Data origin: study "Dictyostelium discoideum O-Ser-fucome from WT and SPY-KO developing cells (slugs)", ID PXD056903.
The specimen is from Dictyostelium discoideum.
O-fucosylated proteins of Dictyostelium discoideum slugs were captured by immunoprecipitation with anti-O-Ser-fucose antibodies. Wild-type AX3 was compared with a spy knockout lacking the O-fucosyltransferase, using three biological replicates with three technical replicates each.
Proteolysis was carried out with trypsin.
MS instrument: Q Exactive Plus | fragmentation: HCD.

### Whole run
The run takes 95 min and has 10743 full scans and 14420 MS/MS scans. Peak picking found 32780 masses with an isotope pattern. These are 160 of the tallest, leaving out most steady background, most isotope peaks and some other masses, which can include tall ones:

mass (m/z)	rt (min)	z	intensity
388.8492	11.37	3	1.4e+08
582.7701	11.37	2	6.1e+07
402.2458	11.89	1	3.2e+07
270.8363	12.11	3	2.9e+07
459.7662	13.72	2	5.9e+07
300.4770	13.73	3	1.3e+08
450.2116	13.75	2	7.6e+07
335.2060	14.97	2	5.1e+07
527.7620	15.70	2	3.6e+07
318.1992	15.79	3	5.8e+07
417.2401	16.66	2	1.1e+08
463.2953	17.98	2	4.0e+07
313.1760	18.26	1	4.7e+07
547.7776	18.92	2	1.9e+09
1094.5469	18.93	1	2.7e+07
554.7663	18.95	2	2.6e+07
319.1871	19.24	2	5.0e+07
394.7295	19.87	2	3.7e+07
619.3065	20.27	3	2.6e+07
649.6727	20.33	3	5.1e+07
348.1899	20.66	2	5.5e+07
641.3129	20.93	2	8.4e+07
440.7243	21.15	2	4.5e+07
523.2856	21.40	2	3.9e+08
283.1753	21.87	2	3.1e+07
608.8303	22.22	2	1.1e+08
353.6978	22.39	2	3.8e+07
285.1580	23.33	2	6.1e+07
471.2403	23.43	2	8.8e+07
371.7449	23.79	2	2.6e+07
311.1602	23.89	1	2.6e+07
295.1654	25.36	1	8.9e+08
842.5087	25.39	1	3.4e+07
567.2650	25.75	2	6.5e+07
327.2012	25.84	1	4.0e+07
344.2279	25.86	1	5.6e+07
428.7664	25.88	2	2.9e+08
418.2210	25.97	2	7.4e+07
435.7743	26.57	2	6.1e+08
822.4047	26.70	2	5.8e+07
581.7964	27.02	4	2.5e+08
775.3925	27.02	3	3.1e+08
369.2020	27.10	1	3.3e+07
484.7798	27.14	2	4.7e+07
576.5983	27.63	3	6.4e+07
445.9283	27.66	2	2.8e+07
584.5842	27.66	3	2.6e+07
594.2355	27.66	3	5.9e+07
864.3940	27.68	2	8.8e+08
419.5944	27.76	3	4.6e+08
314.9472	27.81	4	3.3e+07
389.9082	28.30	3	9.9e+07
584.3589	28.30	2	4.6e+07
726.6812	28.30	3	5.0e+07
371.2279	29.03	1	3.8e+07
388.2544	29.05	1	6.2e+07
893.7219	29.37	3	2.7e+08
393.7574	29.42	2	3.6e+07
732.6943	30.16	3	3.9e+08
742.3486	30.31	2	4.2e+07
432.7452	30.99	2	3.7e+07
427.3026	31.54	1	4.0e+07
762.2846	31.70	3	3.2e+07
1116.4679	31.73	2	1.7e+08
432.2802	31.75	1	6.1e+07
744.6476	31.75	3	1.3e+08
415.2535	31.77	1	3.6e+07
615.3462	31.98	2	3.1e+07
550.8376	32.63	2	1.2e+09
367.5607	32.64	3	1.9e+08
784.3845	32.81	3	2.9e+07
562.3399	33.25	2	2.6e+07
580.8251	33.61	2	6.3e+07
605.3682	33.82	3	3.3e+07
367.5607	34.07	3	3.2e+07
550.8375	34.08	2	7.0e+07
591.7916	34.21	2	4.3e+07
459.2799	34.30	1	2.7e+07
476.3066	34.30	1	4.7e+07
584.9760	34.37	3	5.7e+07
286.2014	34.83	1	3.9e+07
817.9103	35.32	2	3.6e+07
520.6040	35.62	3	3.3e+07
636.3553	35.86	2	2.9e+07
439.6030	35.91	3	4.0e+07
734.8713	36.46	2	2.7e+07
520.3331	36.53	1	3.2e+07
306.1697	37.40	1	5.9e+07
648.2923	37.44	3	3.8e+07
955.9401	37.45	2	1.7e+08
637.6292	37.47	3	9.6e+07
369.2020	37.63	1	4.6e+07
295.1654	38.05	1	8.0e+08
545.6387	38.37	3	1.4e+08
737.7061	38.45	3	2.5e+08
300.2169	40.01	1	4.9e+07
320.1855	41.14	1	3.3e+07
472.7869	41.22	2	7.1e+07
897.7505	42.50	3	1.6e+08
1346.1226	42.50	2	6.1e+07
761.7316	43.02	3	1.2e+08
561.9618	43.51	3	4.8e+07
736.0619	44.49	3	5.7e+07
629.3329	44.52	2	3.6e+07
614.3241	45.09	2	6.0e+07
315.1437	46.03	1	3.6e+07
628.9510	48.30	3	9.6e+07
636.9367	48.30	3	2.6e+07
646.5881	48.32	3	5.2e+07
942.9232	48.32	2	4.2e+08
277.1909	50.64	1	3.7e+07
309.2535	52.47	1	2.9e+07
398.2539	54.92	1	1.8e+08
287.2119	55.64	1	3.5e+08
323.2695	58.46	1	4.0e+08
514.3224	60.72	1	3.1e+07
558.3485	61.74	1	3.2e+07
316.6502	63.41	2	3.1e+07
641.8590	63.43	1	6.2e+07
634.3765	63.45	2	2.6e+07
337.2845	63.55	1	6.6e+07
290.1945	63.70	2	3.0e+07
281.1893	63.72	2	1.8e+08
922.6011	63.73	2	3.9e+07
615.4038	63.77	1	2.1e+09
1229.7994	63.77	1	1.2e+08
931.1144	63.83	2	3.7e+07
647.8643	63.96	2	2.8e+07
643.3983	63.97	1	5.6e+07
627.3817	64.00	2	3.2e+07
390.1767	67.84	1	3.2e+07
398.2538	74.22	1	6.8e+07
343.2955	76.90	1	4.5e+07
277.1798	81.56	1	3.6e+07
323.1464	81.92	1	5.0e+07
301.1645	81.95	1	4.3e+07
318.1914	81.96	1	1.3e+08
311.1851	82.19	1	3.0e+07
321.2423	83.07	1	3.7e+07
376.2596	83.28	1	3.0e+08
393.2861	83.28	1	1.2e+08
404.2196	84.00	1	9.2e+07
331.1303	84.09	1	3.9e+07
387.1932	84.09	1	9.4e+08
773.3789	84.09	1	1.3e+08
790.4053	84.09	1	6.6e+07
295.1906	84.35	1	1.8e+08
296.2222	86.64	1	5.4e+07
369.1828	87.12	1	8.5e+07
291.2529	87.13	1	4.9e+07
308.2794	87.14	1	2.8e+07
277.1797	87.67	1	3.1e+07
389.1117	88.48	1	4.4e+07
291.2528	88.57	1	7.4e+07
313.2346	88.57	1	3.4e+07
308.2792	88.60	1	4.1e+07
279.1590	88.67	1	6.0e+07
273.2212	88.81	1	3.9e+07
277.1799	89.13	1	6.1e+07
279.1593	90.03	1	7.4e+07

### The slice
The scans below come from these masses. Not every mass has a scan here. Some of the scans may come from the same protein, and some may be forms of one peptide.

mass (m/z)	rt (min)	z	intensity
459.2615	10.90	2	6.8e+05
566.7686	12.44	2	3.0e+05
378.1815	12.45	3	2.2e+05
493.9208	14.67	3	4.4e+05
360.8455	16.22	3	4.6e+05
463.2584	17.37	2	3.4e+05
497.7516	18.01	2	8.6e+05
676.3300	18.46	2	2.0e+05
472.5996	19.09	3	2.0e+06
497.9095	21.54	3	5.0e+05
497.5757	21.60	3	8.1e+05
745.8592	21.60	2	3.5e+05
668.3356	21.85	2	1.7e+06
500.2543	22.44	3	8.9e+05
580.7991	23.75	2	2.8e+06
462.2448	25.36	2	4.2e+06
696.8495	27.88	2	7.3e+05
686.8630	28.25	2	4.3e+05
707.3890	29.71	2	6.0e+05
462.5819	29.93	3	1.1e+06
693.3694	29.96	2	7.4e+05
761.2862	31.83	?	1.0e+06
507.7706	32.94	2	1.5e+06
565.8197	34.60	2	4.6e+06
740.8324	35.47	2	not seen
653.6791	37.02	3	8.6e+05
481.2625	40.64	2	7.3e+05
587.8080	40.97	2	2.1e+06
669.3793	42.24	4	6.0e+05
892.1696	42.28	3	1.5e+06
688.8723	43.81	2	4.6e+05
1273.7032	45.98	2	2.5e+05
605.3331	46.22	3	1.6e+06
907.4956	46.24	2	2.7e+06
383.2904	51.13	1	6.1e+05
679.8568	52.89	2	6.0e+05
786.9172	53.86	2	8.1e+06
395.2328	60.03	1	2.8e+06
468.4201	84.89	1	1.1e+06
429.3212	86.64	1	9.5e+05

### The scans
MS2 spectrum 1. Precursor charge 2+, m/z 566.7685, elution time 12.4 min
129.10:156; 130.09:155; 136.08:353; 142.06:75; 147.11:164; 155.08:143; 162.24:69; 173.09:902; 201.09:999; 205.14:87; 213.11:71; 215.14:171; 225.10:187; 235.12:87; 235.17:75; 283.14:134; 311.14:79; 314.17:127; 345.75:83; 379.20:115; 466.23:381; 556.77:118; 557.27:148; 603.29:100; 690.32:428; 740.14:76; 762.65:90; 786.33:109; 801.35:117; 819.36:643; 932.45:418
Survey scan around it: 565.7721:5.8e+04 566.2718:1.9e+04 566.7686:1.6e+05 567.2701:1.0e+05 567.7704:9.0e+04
Assigned peaks:
mz,ion
201.09,b2
173.09,a2
819.36,y7
690.32,y6
932.45,y8
466.23,y4
225.10,internal SH
147.11,y1
129.10,y1-H2O
130.09,y1-NH3
314.17,b3
801.35,y7-H2O
379.20,y3
603.29,y5
Candidate: AEIESHSTMK
Certainty: firm, 99%

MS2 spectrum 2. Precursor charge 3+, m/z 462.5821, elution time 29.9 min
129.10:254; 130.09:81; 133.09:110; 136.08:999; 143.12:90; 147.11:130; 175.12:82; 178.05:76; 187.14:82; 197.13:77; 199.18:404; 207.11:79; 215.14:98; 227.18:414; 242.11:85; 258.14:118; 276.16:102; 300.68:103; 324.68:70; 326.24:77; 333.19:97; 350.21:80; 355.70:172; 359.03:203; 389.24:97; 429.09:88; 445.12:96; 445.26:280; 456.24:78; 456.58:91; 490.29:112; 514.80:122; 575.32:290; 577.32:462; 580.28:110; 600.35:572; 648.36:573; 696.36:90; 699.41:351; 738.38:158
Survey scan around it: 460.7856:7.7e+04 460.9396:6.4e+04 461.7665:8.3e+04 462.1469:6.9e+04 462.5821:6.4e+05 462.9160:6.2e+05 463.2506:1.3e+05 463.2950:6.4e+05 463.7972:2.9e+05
Assigned peaks:
mz,ion
136.08,immonium Y
648.36,y6
577.32,y5
575.32,b5
129.10,y1-H2O
738.38,b6
147.11,y1
258.14,y2-H2O
490.29,y4
276.16,y2
215.14,internal TL
389.24,y3
456.58,precursor-H2O+++
187.14,internal TL-CO
130.09,y1-NH3
197.13,internal TL-H2O
324.68,y6++
Candidate: FKADLYASTLEK
Certainty: firm, 99%

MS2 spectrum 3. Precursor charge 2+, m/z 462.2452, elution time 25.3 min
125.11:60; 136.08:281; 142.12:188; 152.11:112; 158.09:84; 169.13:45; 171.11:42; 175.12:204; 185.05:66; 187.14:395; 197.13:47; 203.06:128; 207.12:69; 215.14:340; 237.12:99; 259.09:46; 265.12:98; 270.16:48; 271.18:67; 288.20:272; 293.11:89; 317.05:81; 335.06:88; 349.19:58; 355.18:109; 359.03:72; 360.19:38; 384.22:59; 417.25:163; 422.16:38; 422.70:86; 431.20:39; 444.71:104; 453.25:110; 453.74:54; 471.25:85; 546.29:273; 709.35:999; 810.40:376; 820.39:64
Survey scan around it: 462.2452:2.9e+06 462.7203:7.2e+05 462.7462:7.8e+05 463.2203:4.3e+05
Assigned peaks:
mz,ion
709.35,y5
187.14,a2
810.40,y6
215.14,b2
136.08,immonium Y
546.29,y4
288.20,y2
175.12,y1
417.25,y3
355.18,y5++
237.12,internal TY-CO
265.12,internal TY
293.11,internal YE
158.09,y1-NH3
271.18,y2-NH3
453.74,precursor-NH3++
197.13,b2-H2O
259.09,internal EE
422.16,internal YEE
360.19,b3-H2O
Candidate: LTYEEIR
Certainty: firm, 99%

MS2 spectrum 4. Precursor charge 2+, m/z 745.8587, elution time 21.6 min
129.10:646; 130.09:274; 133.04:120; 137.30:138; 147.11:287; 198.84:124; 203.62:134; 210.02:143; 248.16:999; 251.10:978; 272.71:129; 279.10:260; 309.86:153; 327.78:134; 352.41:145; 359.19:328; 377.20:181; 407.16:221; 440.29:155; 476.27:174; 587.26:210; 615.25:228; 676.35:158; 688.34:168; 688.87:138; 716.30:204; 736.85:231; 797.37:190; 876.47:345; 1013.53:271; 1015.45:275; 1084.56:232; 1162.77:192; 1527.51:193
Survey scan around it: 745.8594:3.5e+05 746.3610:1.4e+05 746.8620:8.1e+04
Assigned peaks:
mz,ion
248.16,y2
251.10,a2
129.10,y1-H2O
876.47,y8
359.19,y3-H2O
147.11,y1
1015.45,b9
130.09,y1-NH3
1013.53,y9
279.10,b2
1084.56,y10
736.85,precursor-H2O++
615.25,b5
407.16,b3
587.26,a5
716.30,b6
377.20,y3
476.27,y4
688.34,y12++
676.35,y6
Candidate: DYQAHTVAEVETK
Certainty: firm, 99%

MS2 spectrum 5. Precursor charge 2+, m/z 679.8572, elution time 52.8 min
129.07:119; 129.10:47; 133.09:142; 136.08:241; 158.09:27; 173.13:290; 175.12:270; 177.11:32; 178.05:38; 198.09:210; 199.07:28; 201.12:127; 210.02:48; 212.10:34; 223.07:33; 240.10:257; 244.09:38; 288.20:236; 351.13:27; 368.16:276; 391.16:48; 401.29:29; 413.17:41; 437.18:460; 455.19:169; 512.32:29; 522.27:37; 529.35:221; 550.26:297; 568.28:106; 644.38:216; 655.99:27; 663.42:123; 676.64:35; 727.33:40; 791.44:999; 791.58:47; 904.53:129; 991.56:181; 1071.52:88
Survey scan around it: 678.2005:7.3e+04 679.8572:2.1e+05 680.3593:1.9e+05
Assigned peaks:
mz,ion
791.44,y6
437.18,b4-H2O
550.26,b5-H2O
173.13,internal SI-CO
368.16,b3
175.12,y1
240.10,b2
288.20,y2
529.35,y4
644.38,y5
991.56,y8
455.19,b4
904.53,y7
201.12,internal SI
568.28,b5
1071.52,b9
391.16,internal FDQ
244.09,internal DQ
212.10,a2
223.07,b2-NH3
512.32,y4-NH3
401.29,y3
351.13,b3-NH3
158.09,y1-NH3
Candidate: (pyro)-QQQSIFDQILR
Certainty: firm, 99%

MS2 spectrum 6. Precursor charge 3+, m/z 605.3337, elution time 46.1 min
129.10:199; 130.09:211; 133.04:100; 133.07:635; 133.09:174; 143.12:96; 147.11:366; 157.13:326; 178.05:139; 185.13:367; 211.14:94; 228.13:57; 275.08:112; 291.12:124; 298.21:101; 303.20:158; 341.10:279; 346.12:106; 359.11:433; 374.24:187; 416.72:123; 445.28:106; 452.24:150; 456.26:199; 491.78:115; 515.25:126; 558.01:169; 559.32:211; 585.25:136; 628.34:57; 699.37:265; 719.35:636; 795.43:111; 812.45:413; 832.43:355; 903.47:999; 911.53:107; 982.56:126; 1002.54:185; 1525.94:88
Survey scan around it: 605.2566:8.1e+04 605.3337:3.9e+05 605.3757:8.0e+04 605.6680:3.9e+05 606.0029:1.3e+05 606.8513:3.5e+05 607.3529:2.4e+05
Assigned peaks:
mz,ion
903.47,y9
719.35,y7
812.45,b8
185.13,b2
147.11,y1
832.43,y8
157.13,a2
699.37,b7
559.32,y6
130.09,y1-NH3
129.10,y1-H2O
374.24,y4
1002.54,y10
303.20,y3
452.24,y9++
982.56,b10
416.72,y8++
275.08,internal C(cam)N
911.53,b9
346.12,internal C(cam)NA
445.28,y5
298.21,b3
133.04,immonium C(cam)
228.13,internal NL
Candidate: LAITADNLVALC(cam)NAAGVK
Certainty: firm, 99%

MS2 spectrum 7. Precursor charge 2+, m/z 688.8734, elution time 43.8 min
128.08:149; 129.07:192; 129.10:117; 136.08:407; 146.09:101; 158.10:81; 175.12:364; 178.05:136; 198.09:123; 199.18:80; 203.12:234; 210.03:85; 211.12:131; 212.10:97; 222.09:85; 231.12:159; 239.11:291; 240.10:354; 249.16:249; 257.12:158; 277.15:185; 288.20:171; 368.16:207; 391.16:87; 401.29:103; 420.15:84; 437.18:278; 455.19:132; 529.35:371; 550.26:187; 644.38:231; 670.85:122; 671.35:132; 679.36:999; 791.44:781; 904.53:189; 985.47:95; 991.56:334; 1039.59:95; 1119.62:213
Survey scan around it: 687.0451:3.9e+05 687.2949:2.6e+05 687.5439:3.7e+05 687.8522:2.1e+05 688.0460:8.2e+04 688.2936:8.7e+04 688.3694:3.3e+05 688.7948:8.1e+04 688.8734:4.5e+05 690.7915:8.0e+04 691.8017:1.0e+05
Assigned peaks:
mz,ion
679.36,precursor-H2O++
791.44,y6
529.35,y4
175.12,y1
240.10,b2-NH3
991.56,y8
239.11,b2-H2O
644.38,y5
1119.62,y9
368.16,b3-NH3
904.53,y7
288.20,y2
257.12,b2
455.19,b4-NH3
401.29,y3
391.16,internal FDQ
Candidate: QQQSIFDQILR at M+1
Certainty: firm, 99%

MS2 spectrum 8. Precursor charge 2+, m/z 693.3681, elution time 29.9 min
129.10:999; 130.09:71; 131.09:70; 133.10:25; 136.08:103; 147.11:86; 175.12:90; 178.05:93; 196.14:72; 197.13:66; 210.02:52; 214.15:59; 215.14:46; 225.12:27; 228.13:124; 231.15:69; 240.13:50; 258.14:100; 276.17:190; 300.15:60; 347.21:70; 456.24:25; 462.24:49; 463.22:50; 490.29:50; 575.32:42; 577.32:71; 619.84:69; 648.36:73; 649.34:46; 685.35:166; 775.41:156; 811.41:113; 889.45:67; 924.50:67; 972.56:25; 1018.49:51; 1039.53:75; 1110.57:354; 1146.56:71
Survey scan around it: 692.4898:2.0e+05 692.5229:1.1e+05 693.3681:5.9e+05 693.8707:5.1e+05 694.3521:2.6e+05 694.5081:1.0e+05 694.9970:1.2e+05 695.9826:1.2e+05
The same neutral mass as scan 2, in a different charge state and at about the same time. Recurring here: that scan's b5, y1, y4, y5 and y6.
Assigned peaks:
mz,ion
129.10,y1-H2O
276.17,b2
136.08,immonium Y
258.14,y2-H2O
147.11,y1
1039.53,y9
648.36,y6
577.32,y5
130.09,y1-NH3
347.21,b3
619.84,y11++
924.50,y8
300.15,internal ADL
490.29,y4
463.22,internal ADLY
462.24,b4
575.32,b5
Candidate: FKADLYASTLEK
Certainty: firm, 99%

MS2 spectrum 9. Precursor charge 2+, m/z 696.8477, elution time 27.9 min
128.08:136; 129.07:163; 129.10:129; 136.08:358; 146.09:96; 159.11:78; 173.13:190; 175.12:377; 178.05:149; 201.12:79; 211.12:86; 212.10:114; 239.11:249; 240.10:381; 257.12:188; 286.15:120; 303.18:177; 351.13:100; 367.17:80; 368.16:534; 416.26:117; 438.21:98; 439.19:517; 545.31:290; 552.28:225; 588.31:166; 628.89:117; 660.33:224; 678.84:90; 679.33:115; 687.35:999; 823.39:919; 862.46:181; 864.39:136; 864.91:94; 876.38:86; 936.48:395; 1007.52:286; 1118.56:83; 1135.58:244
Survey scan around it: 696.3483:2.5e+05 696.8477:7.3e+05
Assigned peaks:
mz,ion
687.35,precursor-H2O++
823.39,y6
368.16,b3-NH3
439.19,b4-NH3
936.48,y7
240.10,b2-NH3
175.12,y1
136.08,immonium Y
545.31,y4
1007.52,y8
239.11,b2-H2O
1135.58,y9
552.28,b5-NH3
660.33,y5
257.12,b2
303.18,y2
286.15,y2-NH3
416.26,y3
438.21,b4-H2O
1118.56,y9-NH3
367.17,b3-H2O
Candidate: QQQAIYDEIQR at M+1
Certainty: firm, 99%

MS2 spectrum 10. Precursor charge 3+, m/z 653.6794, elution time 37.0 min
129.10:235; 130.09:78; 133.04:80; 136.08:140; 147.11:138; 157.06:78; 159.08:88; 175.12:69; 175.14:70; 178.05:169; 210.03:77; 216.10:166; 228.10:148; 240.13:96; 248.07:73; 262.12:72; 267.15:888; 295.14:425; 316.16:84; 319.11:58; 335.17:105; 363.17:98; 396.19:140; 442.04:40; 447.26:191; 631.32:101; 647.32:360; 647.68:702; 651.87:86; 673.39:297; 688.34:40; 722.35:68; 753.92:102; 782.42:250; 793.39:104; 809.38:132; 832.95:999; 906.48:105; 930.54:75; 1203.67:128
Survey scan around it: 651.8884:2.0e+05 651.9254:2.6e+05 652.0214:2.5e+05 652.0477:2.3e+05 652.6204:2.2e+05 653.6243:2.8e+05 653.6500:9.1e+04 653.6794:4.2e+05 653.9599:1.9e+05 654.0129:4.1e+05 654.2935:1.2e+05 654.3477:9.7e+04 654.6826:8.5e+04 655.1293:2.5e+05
Assigned peaks:
mz,ion
832.95,y16++
267.15,a2
647.68,precursor-H2O+++
295.14,b2
673.39,y6
782.42,y15++
129.10,y1-H2O
216.10,internal TN
396.19,b3
147.11,y1
1203.67,y11
906.48,y17++
753.92,y14++
363.17,internal FTGG
159.08,internal TG
651.87,y12++
130.09,y1-NH3
930.54,y8
262.12,internal GGF
Candidate: FFTGGFVSSVEKPTNTLK
Certainty: firm, 99%

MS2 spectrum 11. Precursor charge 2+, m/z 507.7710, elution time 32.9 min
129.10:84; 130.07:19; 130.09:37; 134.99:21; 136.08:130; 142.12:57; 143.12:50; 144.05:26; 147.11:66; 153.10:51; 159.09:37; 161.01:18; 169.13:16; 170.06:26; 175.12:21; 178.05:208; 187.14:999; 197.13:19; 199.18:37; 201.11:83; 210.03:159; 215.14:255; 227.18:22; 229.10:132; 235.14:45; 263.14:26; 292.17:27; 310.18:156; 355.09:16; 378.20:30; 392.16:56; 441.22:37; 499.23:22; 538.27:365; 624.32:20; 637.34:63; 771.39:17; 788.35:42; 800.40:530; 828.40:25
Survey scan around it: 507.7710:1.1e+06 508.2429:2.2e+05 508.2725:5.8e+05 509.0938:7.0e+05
Assigned peaks:
mz,ion
187.14,a2
800.40,y6
538.27,y4
215.14,b2
310.18,y2
229.10,internal PM
136.08,immonium Y
129.10,y1-H2O
201.11,internal PM-CO
147.11,y1
637.34,y5
392.16,internal PMY
235.14,internal YV-CO
441.22,y3
130.09,y1-NH3
378.20,b3
292.17,y2-H2O
263.14,internal YV
197.13,b2-H2O
Candidate: TIYVPMYK
Certainty: firm, 99%

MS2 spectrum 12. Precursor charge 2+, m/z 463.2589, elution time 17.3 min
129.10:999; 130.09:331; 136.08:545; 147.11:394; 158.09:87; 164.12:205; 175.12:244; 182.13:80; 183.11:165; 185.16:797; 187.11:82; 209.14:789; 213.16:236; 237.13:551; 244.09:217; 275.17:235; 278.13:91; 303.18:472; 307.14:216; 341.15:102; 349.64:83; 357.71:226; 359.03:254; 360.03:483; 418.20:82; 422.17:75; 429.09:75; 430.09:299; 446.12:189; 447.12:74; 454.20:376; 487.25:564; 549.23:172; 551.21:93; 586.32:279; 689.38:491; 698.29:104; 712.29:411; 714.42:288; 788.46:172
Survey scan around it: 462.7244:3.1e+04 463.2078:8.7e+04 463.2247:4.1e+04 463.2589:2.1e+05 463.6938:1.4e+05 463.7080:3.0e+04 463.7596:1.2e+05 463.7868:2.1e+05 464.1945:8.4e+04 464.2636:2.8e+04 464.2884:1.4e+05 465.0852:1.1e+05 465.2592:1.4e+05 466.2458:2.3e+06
Assigned peaks:
mz,ion
129.10,y1-H2O
209.14,a2
237.13,b2
689.38,y6
147.11,y1
130.09,y1-NH3
788.46,y7
Candidate: HVSVDQLK
Certainty: tentative, 50%

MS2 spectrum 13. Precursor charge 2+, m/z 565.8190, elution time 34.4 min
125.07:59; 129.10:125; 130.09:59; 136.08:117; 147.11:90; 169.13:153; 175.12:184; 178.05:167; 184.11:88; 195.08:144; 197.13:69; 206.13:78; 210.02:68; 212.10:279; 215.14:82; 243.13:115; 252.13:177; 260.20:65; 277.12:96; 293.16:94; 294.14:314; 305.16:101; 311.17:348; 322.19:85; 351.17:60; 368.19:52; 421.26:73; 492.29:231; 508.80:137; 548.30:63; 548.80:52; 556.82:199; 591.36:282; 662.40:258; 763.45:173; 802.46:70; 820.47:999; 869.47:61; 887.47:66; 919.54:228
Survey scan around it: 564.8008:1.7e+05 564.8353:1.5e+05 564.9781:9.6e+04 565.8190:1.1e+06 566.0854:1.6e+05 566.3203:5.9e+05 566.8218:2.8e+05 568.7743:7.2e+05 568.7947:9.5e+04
Assigned peaks:
mz,ion
820.47,y8
311.17,b3
294.14,b3-NH3
591.36,y5
212.10,b2
662.40,y6
492.29,y4
919.54,y9
556.82,precursor-H2O++
175.12,y1
763.45,y7
169.13,internal PV-CO
195.08,b2-NH3
508.80,y10++
305.16,y2-NH3
293.16,b3-H2O
184.11,a2
322.19,y2
421.26,y3
802.46,y8-H2O
197.13,internal PV
351.17,b4-NH3
368.19,b4
Candidate: NPVGTAVAVFR
Certainty: firm, 99%

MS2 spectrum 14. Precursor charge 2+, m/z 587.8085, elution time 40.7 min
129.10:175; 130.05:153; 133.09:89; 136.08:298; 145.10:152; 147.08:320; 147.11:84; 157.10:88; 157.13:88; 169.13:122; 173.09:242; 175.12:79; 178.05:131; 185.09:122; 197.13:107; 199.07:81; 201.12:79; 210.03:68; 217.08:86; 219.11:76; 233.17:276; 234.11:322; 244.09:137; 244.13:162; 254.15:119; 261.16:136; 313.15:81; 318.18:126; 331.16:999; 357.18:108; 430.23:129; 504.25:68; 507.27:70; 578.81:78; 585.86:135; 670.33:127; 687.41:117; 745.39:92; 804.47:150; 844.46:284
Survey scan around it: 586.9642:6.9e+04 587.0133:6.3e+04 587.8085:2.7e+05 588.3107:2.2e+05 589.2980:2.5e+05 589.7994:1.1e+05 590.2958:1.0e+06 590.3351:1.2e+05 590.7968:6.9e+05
Assigned peaks:
mz,ion
331.16,y3
234.11,y2
147.08,y1
844.46,b8
233.17,a2
130.05,y1-NH3
244.09,internal GAD
261.16,b2
430.23,y4
318.18,b3
185.09,internal PS
169.13,internal VP-CO
357.18,internal DLQ
197.13,internal VP
745.39,b7
157.10,internal PS-CO
217.08,y2-NH3
313.15,y3-H2O
578.81,precursor-H2O++
504.25,b5
Candidate: FIGADLQVPSQ
Certainty: firm, 99%

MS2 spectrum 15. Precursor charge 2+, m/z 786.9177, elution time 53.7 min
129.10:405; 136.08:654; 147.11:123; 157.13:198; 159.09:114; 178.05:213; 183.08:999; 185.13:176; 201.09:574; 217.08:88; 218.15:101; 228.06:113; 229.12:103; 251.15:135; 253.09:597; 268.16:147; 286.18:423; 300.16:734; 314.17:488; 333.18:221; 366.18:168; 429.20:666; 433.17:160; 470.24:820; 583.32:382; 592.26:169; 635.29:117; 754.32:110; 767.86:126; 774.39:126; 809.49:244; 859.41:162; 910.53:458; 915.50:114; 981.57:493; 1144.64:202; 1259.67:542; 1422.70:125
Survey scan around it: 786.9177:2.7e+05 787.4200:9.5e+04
Assigned peaks:
mz,ion
183.08,b2-H2O
470.24,y4
300.16,internal ALD
429.20,b4
136.08,immonium Y
253.09,internal HD
201.09,b2
1259.67,y11
981.57,y9
314.17,b3
910.53,y8
286.18,a3
129.10,y1-H2O
583.32,y5
809.49,y7
333.18,y3
1144.64,y10
157.13,internal AL-CO
185.13,internal AL
592.26,b5
366.18,internal LHD
859.41,b8-H2O
251.15,internal LH
147.11,y1
218.15,y2
Candidate: (ac)-SALDYATLILHDAK
Certainty: firm, 99%

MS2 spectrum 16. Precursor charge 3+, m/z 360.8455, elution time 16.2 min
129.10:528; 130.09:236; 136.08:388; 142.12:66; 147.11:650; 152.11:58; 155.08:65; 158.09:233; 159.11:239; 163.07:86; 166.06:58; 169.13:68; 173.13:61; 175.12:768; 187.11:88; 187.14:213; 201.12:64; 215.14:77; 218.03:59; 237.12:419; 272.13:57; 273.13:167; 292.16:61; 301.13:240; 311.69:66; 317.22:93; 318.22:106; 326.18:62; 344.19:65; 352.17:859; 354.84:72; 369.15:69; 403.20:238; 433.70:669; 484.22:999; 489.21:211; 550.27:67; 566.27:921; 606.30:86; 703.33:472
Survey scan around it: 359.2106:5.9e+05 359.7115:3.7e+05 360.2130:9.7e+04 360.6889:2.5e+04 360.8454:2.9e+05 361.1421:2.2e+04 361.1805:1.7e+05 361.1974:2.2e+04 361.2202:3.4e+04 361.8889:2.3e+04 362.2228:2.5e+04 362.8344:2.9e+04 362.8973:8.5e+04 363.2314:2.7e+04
Assigned peaks:
mz,ion
484.22,y7++
566.27,y4
352.17,y5++
175.12,y1
433.70,y6++
703.33,y5
136.08,immonium Y
301.13,internal YH
403.20,y3
158.09,y1-NH3
187.14,a2
273.13,internal YH-CO
215.14,b2
354.84,precursor-H2O+++
272.13,y2-NH3
Candidate: LTYHYNNR
Certainty: firm, 99%

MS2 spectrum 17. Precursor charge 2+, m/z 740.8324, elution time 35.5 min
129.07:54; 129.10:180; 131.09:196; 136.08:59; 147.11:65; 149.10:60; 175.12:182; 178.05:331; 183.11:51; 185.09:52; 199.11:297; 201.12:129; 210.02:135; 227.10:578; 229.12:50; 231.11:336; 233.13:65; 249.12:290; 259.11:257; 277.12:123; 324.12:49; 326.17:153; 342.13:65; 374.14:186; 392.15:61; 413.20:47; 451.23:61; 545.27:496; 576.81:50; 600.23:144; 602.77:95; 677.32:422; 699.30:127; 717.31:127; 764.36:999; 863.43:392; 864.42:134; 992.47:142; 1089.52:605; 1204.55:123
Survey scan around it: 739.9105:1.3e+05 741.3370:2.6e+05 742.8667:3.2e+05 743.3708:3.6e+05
Assigned peaks:
mz,ion
764.36,y6
1089.52,y9
227.10,internal PE
545.27,y9++
677.32,y5
863.43,y7
199.11,internal PE-CO
249.12,a2
259.11,b2-H2O
374.14,b3-H2O
175.12,y1
326.17,internal PEV
600.23,b5-H2O
992.47,y8
201.12,internal EV-CO
717.31,b6
699.30,b6-H2O
1204.55,y10
277.12,b2
602.77,y10++
342.13,internal DPE
451.23,y3
392.15,b3
185.09,internal SP
229.12,internal EV
324.12,internal DPE-H2O
413.20,internal PEVS
Candidate: EFDPEVSPEFER
Certainty: firm, 99%

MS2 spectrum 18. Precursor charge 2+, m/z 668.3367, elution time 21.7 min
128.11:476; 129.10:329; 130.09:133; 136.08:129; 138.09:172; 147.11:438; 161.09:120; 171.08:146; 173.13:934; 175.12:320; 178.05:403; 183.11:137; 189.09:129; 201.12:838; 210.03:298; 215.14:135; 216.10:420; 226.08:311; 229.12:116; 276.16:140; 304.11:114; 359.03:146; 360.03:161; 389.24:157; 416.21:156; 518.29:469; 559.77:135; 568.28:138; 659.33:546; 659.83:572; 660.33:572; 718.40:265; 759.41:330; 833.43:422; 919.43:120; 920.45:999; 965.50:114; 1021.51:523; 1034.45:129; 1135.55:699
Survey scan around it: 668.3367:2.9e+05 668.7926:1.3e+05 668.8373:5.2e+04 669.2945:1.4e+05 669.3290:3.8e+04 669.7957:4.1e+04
Assigned peaks:
mz,ion
920.45,y8
173.13,a2
201.12,b2
1135.55,y10
659.83,precursor-NH3++
659.33,precursor-H2O++
1021.51,y9
518.29,y4
147.11,y1
833.43,y7
216.10,internal TN
129.10,y1-H2O
718.40,y6
389.24,y3
416.21,b4
276.16,y2
568.28,y10++
183.11,b2-H2O
559.77,y10-NH3++
130.09,y1-NH3
229.12,internal VE
Candidate: VTNTSDTVELEK
Certainty: firm, 99%
Probably co-isolated: TSNDC(cam)VQELDR, charge 2, m/z 668.79; its peaks: y1 175.12, b2 189.09, y5 660.33, y6 759.41, y7 919.43, y8 1034.45

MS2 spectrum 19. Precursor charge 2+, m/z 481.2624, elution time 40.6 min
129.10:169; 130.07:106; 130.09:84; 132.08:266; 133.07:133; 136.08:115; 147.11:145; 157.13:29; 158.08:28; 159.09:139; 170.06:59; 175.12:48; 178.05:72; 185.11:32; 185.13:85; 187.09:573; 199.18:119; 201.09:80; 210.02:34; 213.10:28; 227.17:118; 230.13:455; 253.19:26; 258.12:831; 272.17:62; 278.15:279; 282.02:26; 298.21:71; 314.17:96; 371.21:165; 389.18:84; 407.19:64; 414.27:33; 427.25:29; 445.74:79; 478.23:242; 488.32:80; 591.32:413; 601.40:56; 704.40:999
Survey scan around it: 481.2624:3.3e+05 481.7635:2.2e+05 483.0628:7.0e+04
Assigned peaks:
mz,ion
704.40,y6
258.12,b2
230.13,a2
591.32,y5
278.15,y2
478.23,y4
129.10,y1-H2O
371.21,b3
147.11,y1
159.09,immonium W
199.18,internal LL-CO
227.17,internal LL
185.13,internal LA
130.09,y1-NH3
389.18,y3-H2O
201.09,internal AE
445.74,y7++
298.21,internal LLA
407.19,y3
157.13,internal LA-CO
427.25,internal LLAE
Candidate: AWLLAEMK
Certainty: firm, 99%

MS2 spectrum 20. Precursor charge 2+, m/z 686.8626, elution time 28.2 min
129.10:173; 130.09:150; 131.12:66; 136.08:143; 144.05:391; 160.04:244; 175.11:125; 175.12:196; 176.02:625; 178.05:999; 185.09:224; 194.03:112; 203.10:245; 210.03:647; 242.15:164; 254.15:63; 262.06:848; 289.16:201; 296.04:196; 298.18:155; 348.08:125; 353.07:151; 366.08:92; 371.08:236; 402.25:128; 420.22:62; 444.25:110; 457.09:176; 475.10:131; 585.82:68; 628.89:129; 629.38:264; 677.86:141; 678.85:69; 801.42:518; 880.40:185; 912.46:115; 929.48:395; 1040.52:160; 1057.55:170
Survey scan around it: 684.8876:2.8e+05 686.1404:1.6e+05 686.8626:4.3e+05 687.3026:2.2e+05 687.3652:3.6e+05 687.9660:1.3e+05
Assigned peaks:
mz,ion
801.42,y7
929.48,y8
629.38,y5
203.10,b2
185.09,b2-H2O
289.16,y2
175.12,y1
1057.55,y9
1040.52,y9-NH3
298.18,b3-H2O
677.86,precursor-H2O++
402.25,y3
175.11,a2
912.46,y8-NH3
444.25,b4
585.82,y10++
Candidate: TTLQQGDNLLNR
Certainty: firm, 99%

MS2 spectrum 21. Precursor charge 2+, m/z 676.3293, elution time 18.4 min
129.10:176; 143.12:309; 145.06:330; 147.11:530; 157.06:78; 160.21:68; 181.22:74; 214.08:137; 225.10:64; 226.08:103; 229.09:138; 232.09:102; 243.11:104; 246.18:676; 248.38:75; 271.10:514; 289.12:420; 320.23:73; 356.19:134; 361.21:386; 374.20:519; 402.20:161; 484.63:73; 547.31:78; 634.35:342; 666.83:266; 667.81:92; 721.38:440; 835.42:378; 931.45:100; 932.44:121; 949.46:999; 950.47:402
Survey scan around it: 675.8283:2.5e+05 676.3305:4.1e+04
Assigned peaks:
mz,ion
949.46,y9
246.18,y2
147.11,y1
374.20,a5
271.10,b4-H2O
721.38,y7
289.12,b4
361.21,y3
835.42,y8
634.35,y6
145.06,b2
666.83,precursor-H2O++
129.10,y1-H2O
402.20,b5
229.09,internal NN
214.08,b3-H2O
932.44,y9-NH3
232.09,b3
931.45,y9-H2O
547.31,y5
Candidate: SGSGINNSSSVDVK at M+1
Certainty: firm, 99%

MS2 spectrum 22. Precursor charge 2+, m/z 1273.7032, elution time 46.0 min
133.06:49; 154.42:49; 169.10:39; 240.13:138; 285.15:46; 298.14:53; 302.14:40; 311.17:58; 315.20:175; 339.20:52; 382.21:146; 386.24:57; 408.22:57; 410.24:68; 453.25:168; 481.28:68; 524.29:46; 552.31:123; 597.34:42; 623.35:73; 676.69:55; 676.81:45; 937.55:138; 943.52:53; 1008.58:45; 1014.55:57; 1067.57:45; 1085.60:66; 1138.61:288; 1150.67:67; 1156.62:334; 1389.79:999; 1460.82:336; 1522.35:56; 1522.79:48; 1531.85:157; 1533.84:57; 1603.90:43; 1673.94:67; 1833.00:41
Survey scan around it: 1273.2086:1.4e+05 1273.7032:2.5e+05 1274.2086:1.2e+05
Assigned peaks:
mz,ion
1389.79,y17
1460.82,y18
1156.62,b13
1138.61,b13-H2O
315.20,y3
453.25,internal PAAAAA
1531.85,y19
382.21,internal PAAAA
937.55,y11
240.13,internal AAP
481.28,internal PVAAAA
410.24,internal PVAAA
1673.94,y21
1150.67,y14
1085.60,b12
311.17,internal AAAP
1014.55,b11
386.24,y4
943.52,b10
339.20,internal AAPV
285.15,internal AAAA
1067.57,b12-H2O
1008.58,y12
302.14,b3
169.10,internal AP
Candidate: VDSILSVSAAAAAPAAAAAPVAAAAAAPAK at M+1
Certainty: good, 90%

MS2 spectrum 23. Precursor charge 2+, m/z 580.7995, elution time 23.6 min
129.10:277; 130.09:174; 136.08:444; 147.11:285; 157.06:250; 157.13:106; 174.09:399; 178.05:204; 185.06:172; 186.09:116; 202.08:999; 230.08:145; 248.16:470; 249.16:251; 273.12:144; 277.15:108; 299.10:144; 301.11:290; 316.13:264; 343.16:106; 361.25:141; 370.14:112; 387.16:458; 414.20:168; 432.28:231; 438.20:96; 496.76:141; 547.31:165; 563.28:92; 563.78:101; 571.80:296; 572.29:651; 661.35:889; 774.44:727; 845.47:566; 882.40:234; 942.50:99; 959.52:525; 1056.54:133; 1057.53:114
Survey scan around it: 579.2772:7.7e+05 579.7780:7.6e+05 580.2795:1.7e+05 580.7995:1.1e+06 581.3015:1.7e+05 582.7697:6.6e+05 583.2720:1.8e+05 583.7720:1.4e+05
Assigned peaks:
mz,ion
202.08,b2
661.35,y6
774.44,y7
572.29,precursor-NH3++
845.47,y8
959.52,y9
248.16,y2
387.16,b4
174.09,a2
571.80,precursor-H2O++
301.11,internal NDA
147.11,y1
129.10,y1-H2O
316.13,b3
432.28,y4
130.09,y1-NH3
185.06,b2-NH3
414.20,internal AIND
547.31,y5
230.08,internal ND
273.12,internal SNA
299.10,b3-NH3
361.25,y3
186.09,internal NA
370.14,b4-NH3
343.16,internal IND
942.50,y9-NH3
Candidate: NSNAINDALTK
Certainty: firm, 99%

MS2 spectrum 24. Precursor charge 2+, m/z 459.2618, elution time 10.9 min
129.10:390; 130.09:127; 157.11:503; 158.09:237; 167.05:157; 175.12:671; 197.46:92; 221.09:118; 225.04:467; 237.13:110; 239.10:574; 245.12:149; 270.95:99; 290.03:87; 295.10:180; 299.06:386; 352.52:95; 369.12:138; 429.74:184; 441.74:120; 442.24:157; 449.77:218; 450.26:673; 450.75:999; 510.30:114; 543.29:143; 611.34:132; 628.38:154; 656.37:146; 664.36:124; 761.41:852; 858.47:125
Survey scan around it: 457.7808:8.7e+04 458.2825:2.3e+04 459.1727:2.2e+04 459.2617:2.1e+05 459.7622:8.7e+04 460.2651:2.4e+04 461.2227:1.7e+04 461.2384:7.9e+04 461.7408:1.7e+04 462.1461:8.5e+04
Assigned peaks:
mz,ion
450.75,precursor-NH3++
761.41,y7
450.26,precursor-H2O++
175.12,y1
157.11,y1-H2O
158.09,y1-NH3
442.24,b4
628.38,a6
245.12,y2-NH3
656.37,b6
543.29,b5
664.36,y6
237.13,b2-NH3
Candidate: RPTSTLSR
Certainty: firm, 99%

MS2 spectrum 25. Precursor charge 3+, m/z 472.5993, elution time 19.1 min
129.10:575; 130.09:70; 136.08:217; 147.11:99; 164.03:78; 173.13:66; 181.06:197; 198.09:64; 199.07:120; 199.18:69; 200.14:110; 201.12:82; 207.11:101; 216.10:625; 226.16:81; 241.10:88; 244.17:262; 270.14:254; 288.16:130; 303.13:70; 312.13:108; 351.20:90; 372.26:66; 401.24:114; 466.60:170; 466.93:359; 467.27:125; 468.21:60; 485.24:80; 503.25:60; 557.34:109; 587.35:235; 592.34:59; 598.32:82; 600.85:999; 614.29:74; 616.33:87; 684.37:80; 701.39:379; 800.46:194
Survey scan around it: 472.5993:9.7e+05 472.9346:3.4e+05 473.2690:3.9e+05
Assigned peaks:
mz,ion
600.85,y12++
216.10,b2
129.10,y1-H2O
701.39,y7
466.93,precursor-NH3+++
244.17,y2
270.14,internal SSL-H2O
587.35,y6
800.46,y8
466.60,precursor-H2O+++
288.16,internal SSL
199.07,b2-NH3
401.24,internal SSLL
200.14,internal AK
557.34,y11++
147.11,y1
351.20,y7++
616.33,b6
201.12,internal SL
598.32,b6-H2O
226.16,y2-H2O
684.37,y7-NH3
485.24,b5-H2O
303.13,b3
130.09,y1-NH3
372.26,y3
173.13,internal SL-CO
198.09,b2-H2O
503.25,b5
592.34,y12-NH3++
Candidate: SQSSLLVNGSAKPK
Certainty: firm, 99%

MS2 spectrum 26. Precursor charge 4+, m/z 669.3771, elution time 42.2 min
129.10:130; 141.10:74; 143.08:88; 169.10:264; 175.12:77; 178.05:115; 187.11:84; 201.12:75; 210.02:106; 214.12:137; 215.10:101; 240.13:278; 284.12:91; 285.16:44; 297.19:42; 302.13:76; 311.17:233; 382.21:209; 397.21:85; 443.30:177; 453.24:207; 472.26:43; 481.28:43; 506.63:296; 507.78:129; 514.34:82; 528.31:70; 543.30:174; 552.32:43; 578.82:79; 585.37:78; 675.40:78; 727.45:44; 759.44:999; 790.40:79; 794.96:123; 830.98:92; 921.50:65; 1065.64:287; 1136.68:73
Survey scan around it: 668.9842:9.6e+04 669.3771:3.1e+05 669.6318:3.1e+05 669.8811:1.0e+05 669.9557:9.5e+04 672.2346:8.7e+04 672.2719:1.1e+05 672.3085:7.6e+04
Assigned peaks:
mz,ion
759.44,y18++
506.63,y18+++
1065.64,y12
240.13,internal AAP
169.10,internal AP
311.17,internal AAAP
382.21,internal PAAAA
453.24,internal PAAAAA
443.30,y4
214.12,internal AAA
129.10,y1-H2O
794.96,y19++
215.10,b2
284.12,b3-H2O
143.08,internal AA
397.21,b4-H2O
187.11,a2
514.34,y5
585.37,y6
675.40,y16++
302.13,b3
201.12,internal SI
141.10,internal AP-CO
1136.68,y13
528.31,b5
285.16,internal AAAA
727.45,y8
481.28,internal PVAAAA
297.19,internal PAK
Candidate: VDSILSVSAAAAAPAAAAAPVAAAAAAPAKK at M+1
Certainty: good, 90%

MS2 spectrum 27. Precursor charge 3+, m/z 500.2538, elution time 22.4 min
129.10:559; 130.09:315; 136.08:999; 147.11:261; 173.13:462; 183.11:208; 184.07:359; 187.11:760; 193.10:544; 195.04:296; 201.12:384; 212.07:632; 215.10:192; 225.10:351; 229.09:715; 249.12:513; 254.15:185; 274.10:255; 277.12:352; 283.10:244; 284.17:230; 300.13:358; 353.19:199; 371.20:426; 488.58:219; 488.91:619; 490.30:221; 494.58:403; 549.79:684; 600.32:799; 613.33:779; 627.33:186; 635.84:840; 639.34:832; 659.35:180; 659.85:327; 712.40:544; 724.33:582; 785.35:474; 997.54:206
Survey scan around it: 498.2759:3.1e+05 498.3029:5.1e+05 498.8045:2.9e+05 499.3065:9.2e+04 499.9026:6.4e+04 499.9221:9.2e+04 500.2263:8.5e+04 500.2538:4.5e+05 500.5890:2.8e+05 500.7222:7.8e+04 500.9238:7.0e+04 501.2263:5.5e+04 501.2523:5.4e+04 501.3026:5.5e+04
Assigned peaks:
mz,ion
635.84,y12++
600.32,y11++
613.33,y5
229.09,b2
549.79,y10++
212.07,b2-NH3
129.10,y1-H2O
712.40,y6
371.20,y3
494.58,precursor-NH3+++
300.13,b3
225.10,internal SH
130.09,y1-NH3
147.11,y1
274.10,internal TGD
283.10,b3-NH3
284.17,y2
997.54,y9
Candidate: NNATTGDIVLESHK
Certainty: firm, 99%

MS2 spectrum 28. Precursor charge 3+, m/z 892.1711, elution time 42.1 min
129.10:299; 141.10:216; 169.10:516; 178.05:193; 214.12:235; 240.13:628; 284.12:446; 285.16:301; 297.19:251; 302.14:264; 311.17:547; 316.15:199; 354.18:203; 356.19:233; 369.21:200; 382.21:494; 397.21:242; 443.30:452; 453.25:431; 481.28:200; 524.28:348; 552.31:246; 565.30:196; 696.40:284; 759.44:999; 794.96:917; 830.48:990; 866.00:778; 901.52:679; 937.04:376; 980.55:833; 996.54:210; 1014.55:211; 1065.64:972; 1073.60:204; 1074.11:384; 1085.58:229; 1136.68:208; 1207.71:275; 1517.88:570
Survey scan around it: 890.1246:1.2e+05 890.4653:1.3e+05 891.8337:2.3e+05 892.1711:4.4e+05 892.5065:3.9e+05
Assigned peaks:
mz,ion
759.44,y18++
830.48,y20++
1065.64,y12
794.96,y19++
980.55,y24++
866.00,y21++
901.52,y22++
240.13,internal AAP
1517.88,y18
311.17,internal AAAP
169.10,internal AP
382.21,internal PAAAA
443.30,y4
284.12,b3-H2O
453.25,internal PAAAAA
1074.11,y26++ 13C
937.04,y23++
285.16,internal AAAA
129.10,y1-H2O
696.40,b7-H2O
1207.71,y14
302.14,b3
297.19,internal PAK
397.21,b4-H2O
214.12,internal AAA
1085.58,b12
141.10,internal AP-CO
1014.55,b11
996.54,b11-H2O
1136.68,y13
1073.60,y26++
481.28,internal PVAAAA
316.15,internal DSI
Candidate: VDSILSVSAAAAAPAAAAAPVAAAAAAPAKK at M+1
Certainty: good, 90%

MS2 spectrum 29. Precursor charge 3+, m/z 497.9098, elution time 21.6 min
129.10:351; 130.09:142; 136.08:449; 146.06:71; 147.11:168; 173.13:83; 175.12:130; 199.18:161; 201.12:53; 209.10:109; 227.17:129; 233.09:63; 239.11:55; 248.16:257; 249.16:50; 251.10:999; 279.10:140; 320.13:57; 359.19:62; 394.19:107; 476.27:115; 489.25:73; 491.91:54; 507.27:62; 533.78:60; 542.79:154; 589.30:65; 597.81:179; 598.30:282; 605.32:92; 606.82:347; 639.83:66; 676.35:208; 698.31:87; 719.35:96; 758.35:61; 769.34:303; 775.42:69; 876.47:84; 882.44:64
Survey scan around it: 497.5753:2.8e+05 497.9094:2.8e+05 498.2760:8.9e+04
Assigned peaks:
mz,ion
251.10,a2
136.08,immonium Y
129.10,y1-H2O
606.82,y11++
598.30,y11-NH3++
248.16,y2
676.35,y6
597.81,y11-H2O++
147.11,y1
542.79,y10++
130.09,y1-NH3
279.10,b2
476.27,y4
209.10,internal AH
605.32,y5
876.47,y8
173.13,internal TV-CO
775.42,y7
507.27,y9++
359.19,y3-H2O
533.78,y10-H2O++
239.11,internal HT
491.91,precursor-NH3+++
201.12,internal TV
Candidate: DYQAHTVAEVETK at M+1
Certainty: firm, 99%

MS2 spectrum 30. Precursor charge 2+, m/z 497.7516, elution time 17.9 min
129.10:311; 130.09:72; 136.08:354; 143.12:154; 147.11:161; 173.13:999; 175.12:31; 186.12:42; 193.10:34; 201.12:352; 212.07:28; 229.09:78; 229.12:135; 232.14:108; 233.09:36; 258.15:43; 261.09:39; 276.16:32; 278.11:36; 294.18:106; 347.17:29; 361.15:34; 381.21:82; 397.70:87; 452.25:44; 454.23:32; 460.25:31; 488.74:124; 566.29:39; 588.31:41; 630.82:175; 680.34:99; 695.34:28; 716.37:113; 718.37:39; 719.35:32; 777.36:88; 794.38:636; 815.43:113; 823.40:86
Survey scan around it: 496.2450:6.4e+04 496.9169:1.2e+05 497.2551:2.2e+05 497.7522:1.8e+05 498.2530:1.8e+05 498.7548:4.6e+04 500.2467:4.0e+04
Assigned peaks:
mz,ion
173.13,a2
794.38,y7
201.12,b2
129.10,y1-H2O
147.11,y1
294.18,y2
680.34,y6
777.36,y7-NH3
397.70,y7++
381.21,y3
229.09,internal NN
130.09,y1-NH3
452.25,y4
566.29,y5
454.23,y8++
Candidate: SLNNNASFK
Certainty: firm, 99%

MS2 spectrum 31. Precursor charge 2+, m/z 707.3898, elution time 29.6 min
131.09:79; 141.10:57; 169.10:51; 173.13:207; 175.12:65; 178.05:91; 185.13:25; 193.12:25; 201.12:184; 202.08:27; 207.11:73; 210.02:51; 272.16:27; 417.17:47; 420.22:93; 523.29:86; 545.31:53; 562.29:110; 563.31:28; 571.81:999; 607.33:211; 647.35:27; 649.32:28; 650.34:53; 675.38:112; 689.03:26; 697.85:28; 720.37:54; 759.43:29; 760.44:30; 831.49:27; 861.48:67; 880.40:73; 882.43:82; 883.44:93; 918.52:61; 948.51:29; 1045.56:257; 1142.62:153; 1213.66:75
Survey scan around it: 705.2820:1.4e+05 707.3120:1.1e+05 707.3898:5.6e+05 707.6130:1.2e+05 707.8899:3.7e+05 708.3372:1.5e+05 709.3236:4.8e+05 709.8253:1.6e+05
Assigned peaks:
mz,ion
571.81,y12++
1045.56,y11
607.33,y13++
173.13,a2
201.12,b2
1142.62,y12
675.38,y7
562.29,y6
523.29,y11++
1213.66,y13
861.48,y9
175.12,y1
141.10,internal AP-CO
169.10,internal AP
948.51,y10
272.16,b3
Candidate: TVAPPSSVIGGVSSR
Certainty: firm, 99%

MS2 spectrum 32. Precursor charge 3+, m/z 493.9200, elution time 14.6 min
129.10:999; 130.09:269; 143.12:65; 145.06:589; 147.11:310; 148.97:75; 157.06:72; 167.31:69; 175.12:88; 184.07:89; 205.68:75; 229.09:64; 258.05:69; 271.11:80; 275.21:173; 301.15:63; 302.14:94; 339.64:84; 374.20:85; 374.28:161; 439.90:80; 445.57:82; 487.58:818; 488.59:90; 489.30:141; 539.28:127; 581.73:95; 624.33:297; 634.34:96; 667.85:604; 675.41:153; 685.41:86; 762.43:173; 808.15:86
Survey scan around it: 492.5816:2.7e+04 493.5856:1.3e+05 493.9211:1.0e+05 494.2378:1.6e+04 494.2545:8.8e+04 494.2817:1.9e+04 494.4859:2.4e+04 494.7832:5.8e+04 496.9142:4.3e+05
Assigned peaks:
mz,ion
129.10,y1-H2O
487.58,precursor-H2O+++
667.85,y13++
145.06,b2
147.11,y1
624.33,y12++
130.09,y1-NH3
762.43,y7
275.21,y2
374.28,y3
675.41,y6
489.30,y4
539.28,y10++
302.14,internal SVD
445.57,y13+++
271.11,b4-H2O
229.09,internal NN
Candidate: SGSGINNSSSVDVKK at M+1
Certainty: firm, 99%

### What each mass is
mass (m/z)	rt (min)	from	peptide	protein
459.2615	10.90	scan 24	RPTSTLSR	Uncharacterized protein (Q8T268)
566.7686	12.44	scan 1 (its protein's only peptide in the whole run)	AEIESHSTMK	DDB_G0287633 (rests on one peptide)
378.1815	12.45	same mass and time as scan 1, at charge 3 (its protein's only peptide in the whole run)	AEIESHSTMK	DDB_G0287633 (rests on one peptide)
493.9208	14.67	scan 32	SGSGINNSSSVDVKK at M+1	Uncharacterized protein (Q8T268)
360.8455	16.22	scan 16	LTYHYNNR	Uncharacterized protein (Q8T268)
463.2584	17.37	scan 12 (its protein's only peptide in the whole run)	HVSVDQLK (uncertain)	rdiA, if the peptide is right (rests on one peptide)
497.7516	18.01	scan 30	SLNNNASFK	Uncharacterized protein (Q8T268)
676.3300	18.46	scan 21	SGSGINNSSSVDVK at M+1	Uncharacterized protein (Q8T268)
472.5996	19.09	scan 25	SQSSLLVNGSAKPK	Uncharacterized protein (Q8T268)
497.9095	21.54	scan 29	DYQAHTVAEVETK at M+1	Uncharacterized protein (Q8T268)
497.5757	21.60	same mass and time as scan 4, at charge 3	DYQAHTVAEVETK	Uncharacterized protein (Q8T268)
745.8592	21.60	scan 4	DYQAHTVAEVETK	Uncharacterized protein (Q8T268)
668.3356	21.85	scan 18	VTNTSDTVELEK	Uncharacterized protein (Q8T268)
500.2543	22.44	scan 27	NNATTGDIVLESHK	Uncharacterized protein (Q8T268)
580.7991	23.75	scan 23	NSNAINDALTK	Calcium-binding EF-hand domain-containing protein (Q1ZXH5)
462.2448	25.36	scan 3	LTYEEIR	Calcium-binding EF-hand domain-containing protein (Q1ZXH5)
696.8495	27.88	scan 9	QQQAIYDEIQR at M+1	Uncharacterized protein (Q8T268)
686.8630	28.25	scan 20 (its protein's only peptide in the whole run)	TTLQQGDNLLNR	psmD6 (rests on one peptide)
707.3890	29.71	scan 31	TVAPPSSVIGGVSSR	Uncharacterized protein (Q8T268)
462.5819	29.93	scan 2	FKADLYASTLEK	rplp1B
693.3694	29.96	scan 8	FKADLYASTLEK	rplp1B
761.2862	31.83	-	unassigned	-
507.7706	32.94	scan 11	TIYVPMYK	Uncharacterized protein (Q8T268)
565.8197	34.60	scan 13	NPVGTAVAVFR	Calcium-binding EF-hand domain-containing protein (Q1ZXH5)
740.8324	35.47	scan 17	EFDPEVSPEFER	Uncharacterized protein (Q8T268)
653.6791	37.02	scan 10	FFTGGFVSSVEKPTNTLK	Uncharacterized protein (Q8T268)
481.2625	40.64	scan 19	AWLLAEMK	Uncharacterized protein (Q8T268)
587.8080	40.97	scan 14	FIGADLQVPSQ	Calcium-binding EF-hand domain-containing protein (Q1ZXH5)
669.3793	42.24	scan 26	VDSILSVSAAAAAPAAAAAPVAAAAAAPAKK at M+1	rplp1B
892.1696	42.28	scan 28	VDSILSVSAAAAAPAAAAAPVAAAAAAPAKK at M+1	rplp1B
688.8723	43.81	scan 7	QQQSIFDQILR at M+1	Uncharacterized protein (Q8T268)
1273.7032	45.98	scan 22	VDSILSVSAAAAAPAAAAAPVAAAAAAPAK at M+1	rplp1B
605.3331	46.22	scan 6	LAITADNLVALC(cam)NAAGVK	rplp1B
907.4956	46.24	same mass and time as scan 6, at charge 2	LAITADNLVALC(cam)NAAGVK	rplp1B
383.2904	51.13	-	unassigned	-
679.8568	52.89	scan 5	(pyro)-QQQSIFDQILR	Uncharacterized protein (Q8T268)
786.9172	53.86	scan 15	(ac)-SALDYATLILHDAK	rplp1B
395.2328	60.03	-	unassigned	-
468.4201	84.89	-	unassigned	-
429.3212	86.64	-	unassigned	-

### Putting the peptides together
- Scans 2, 6, 8, 15, 22, 26 and 28: 5 peptides of 60S acidic ribosomal protein P1 beta (rplp1B, Q54JK3). These scans cover residues 2-33, 37-48 and 51-81 of its 100 residues.
- Scans 3, 13, 14 and 23: 4 peptides of Calcium-binding EF-hand domain-containing protein (DDB_G0279681, Q1ZXH5). These scans cover residues 41-51, 61-67, 74-84 and 147-157 of its 157 residues.
- Scans 4, 5, 7, 9, 10, 11, 16, 17, 18, 19, 21, 24, 25, 27, 29, 30, 31 and 32: 16 peptides of Uncharacterized protein (DDB_G0272502, Q8T268). These scans cover residues 19-56, 124-137, 164-196, 245-255, 307-317, 886-893, 909-921, 931-946, 977-994 and 1055-1068 of its 1126 residues.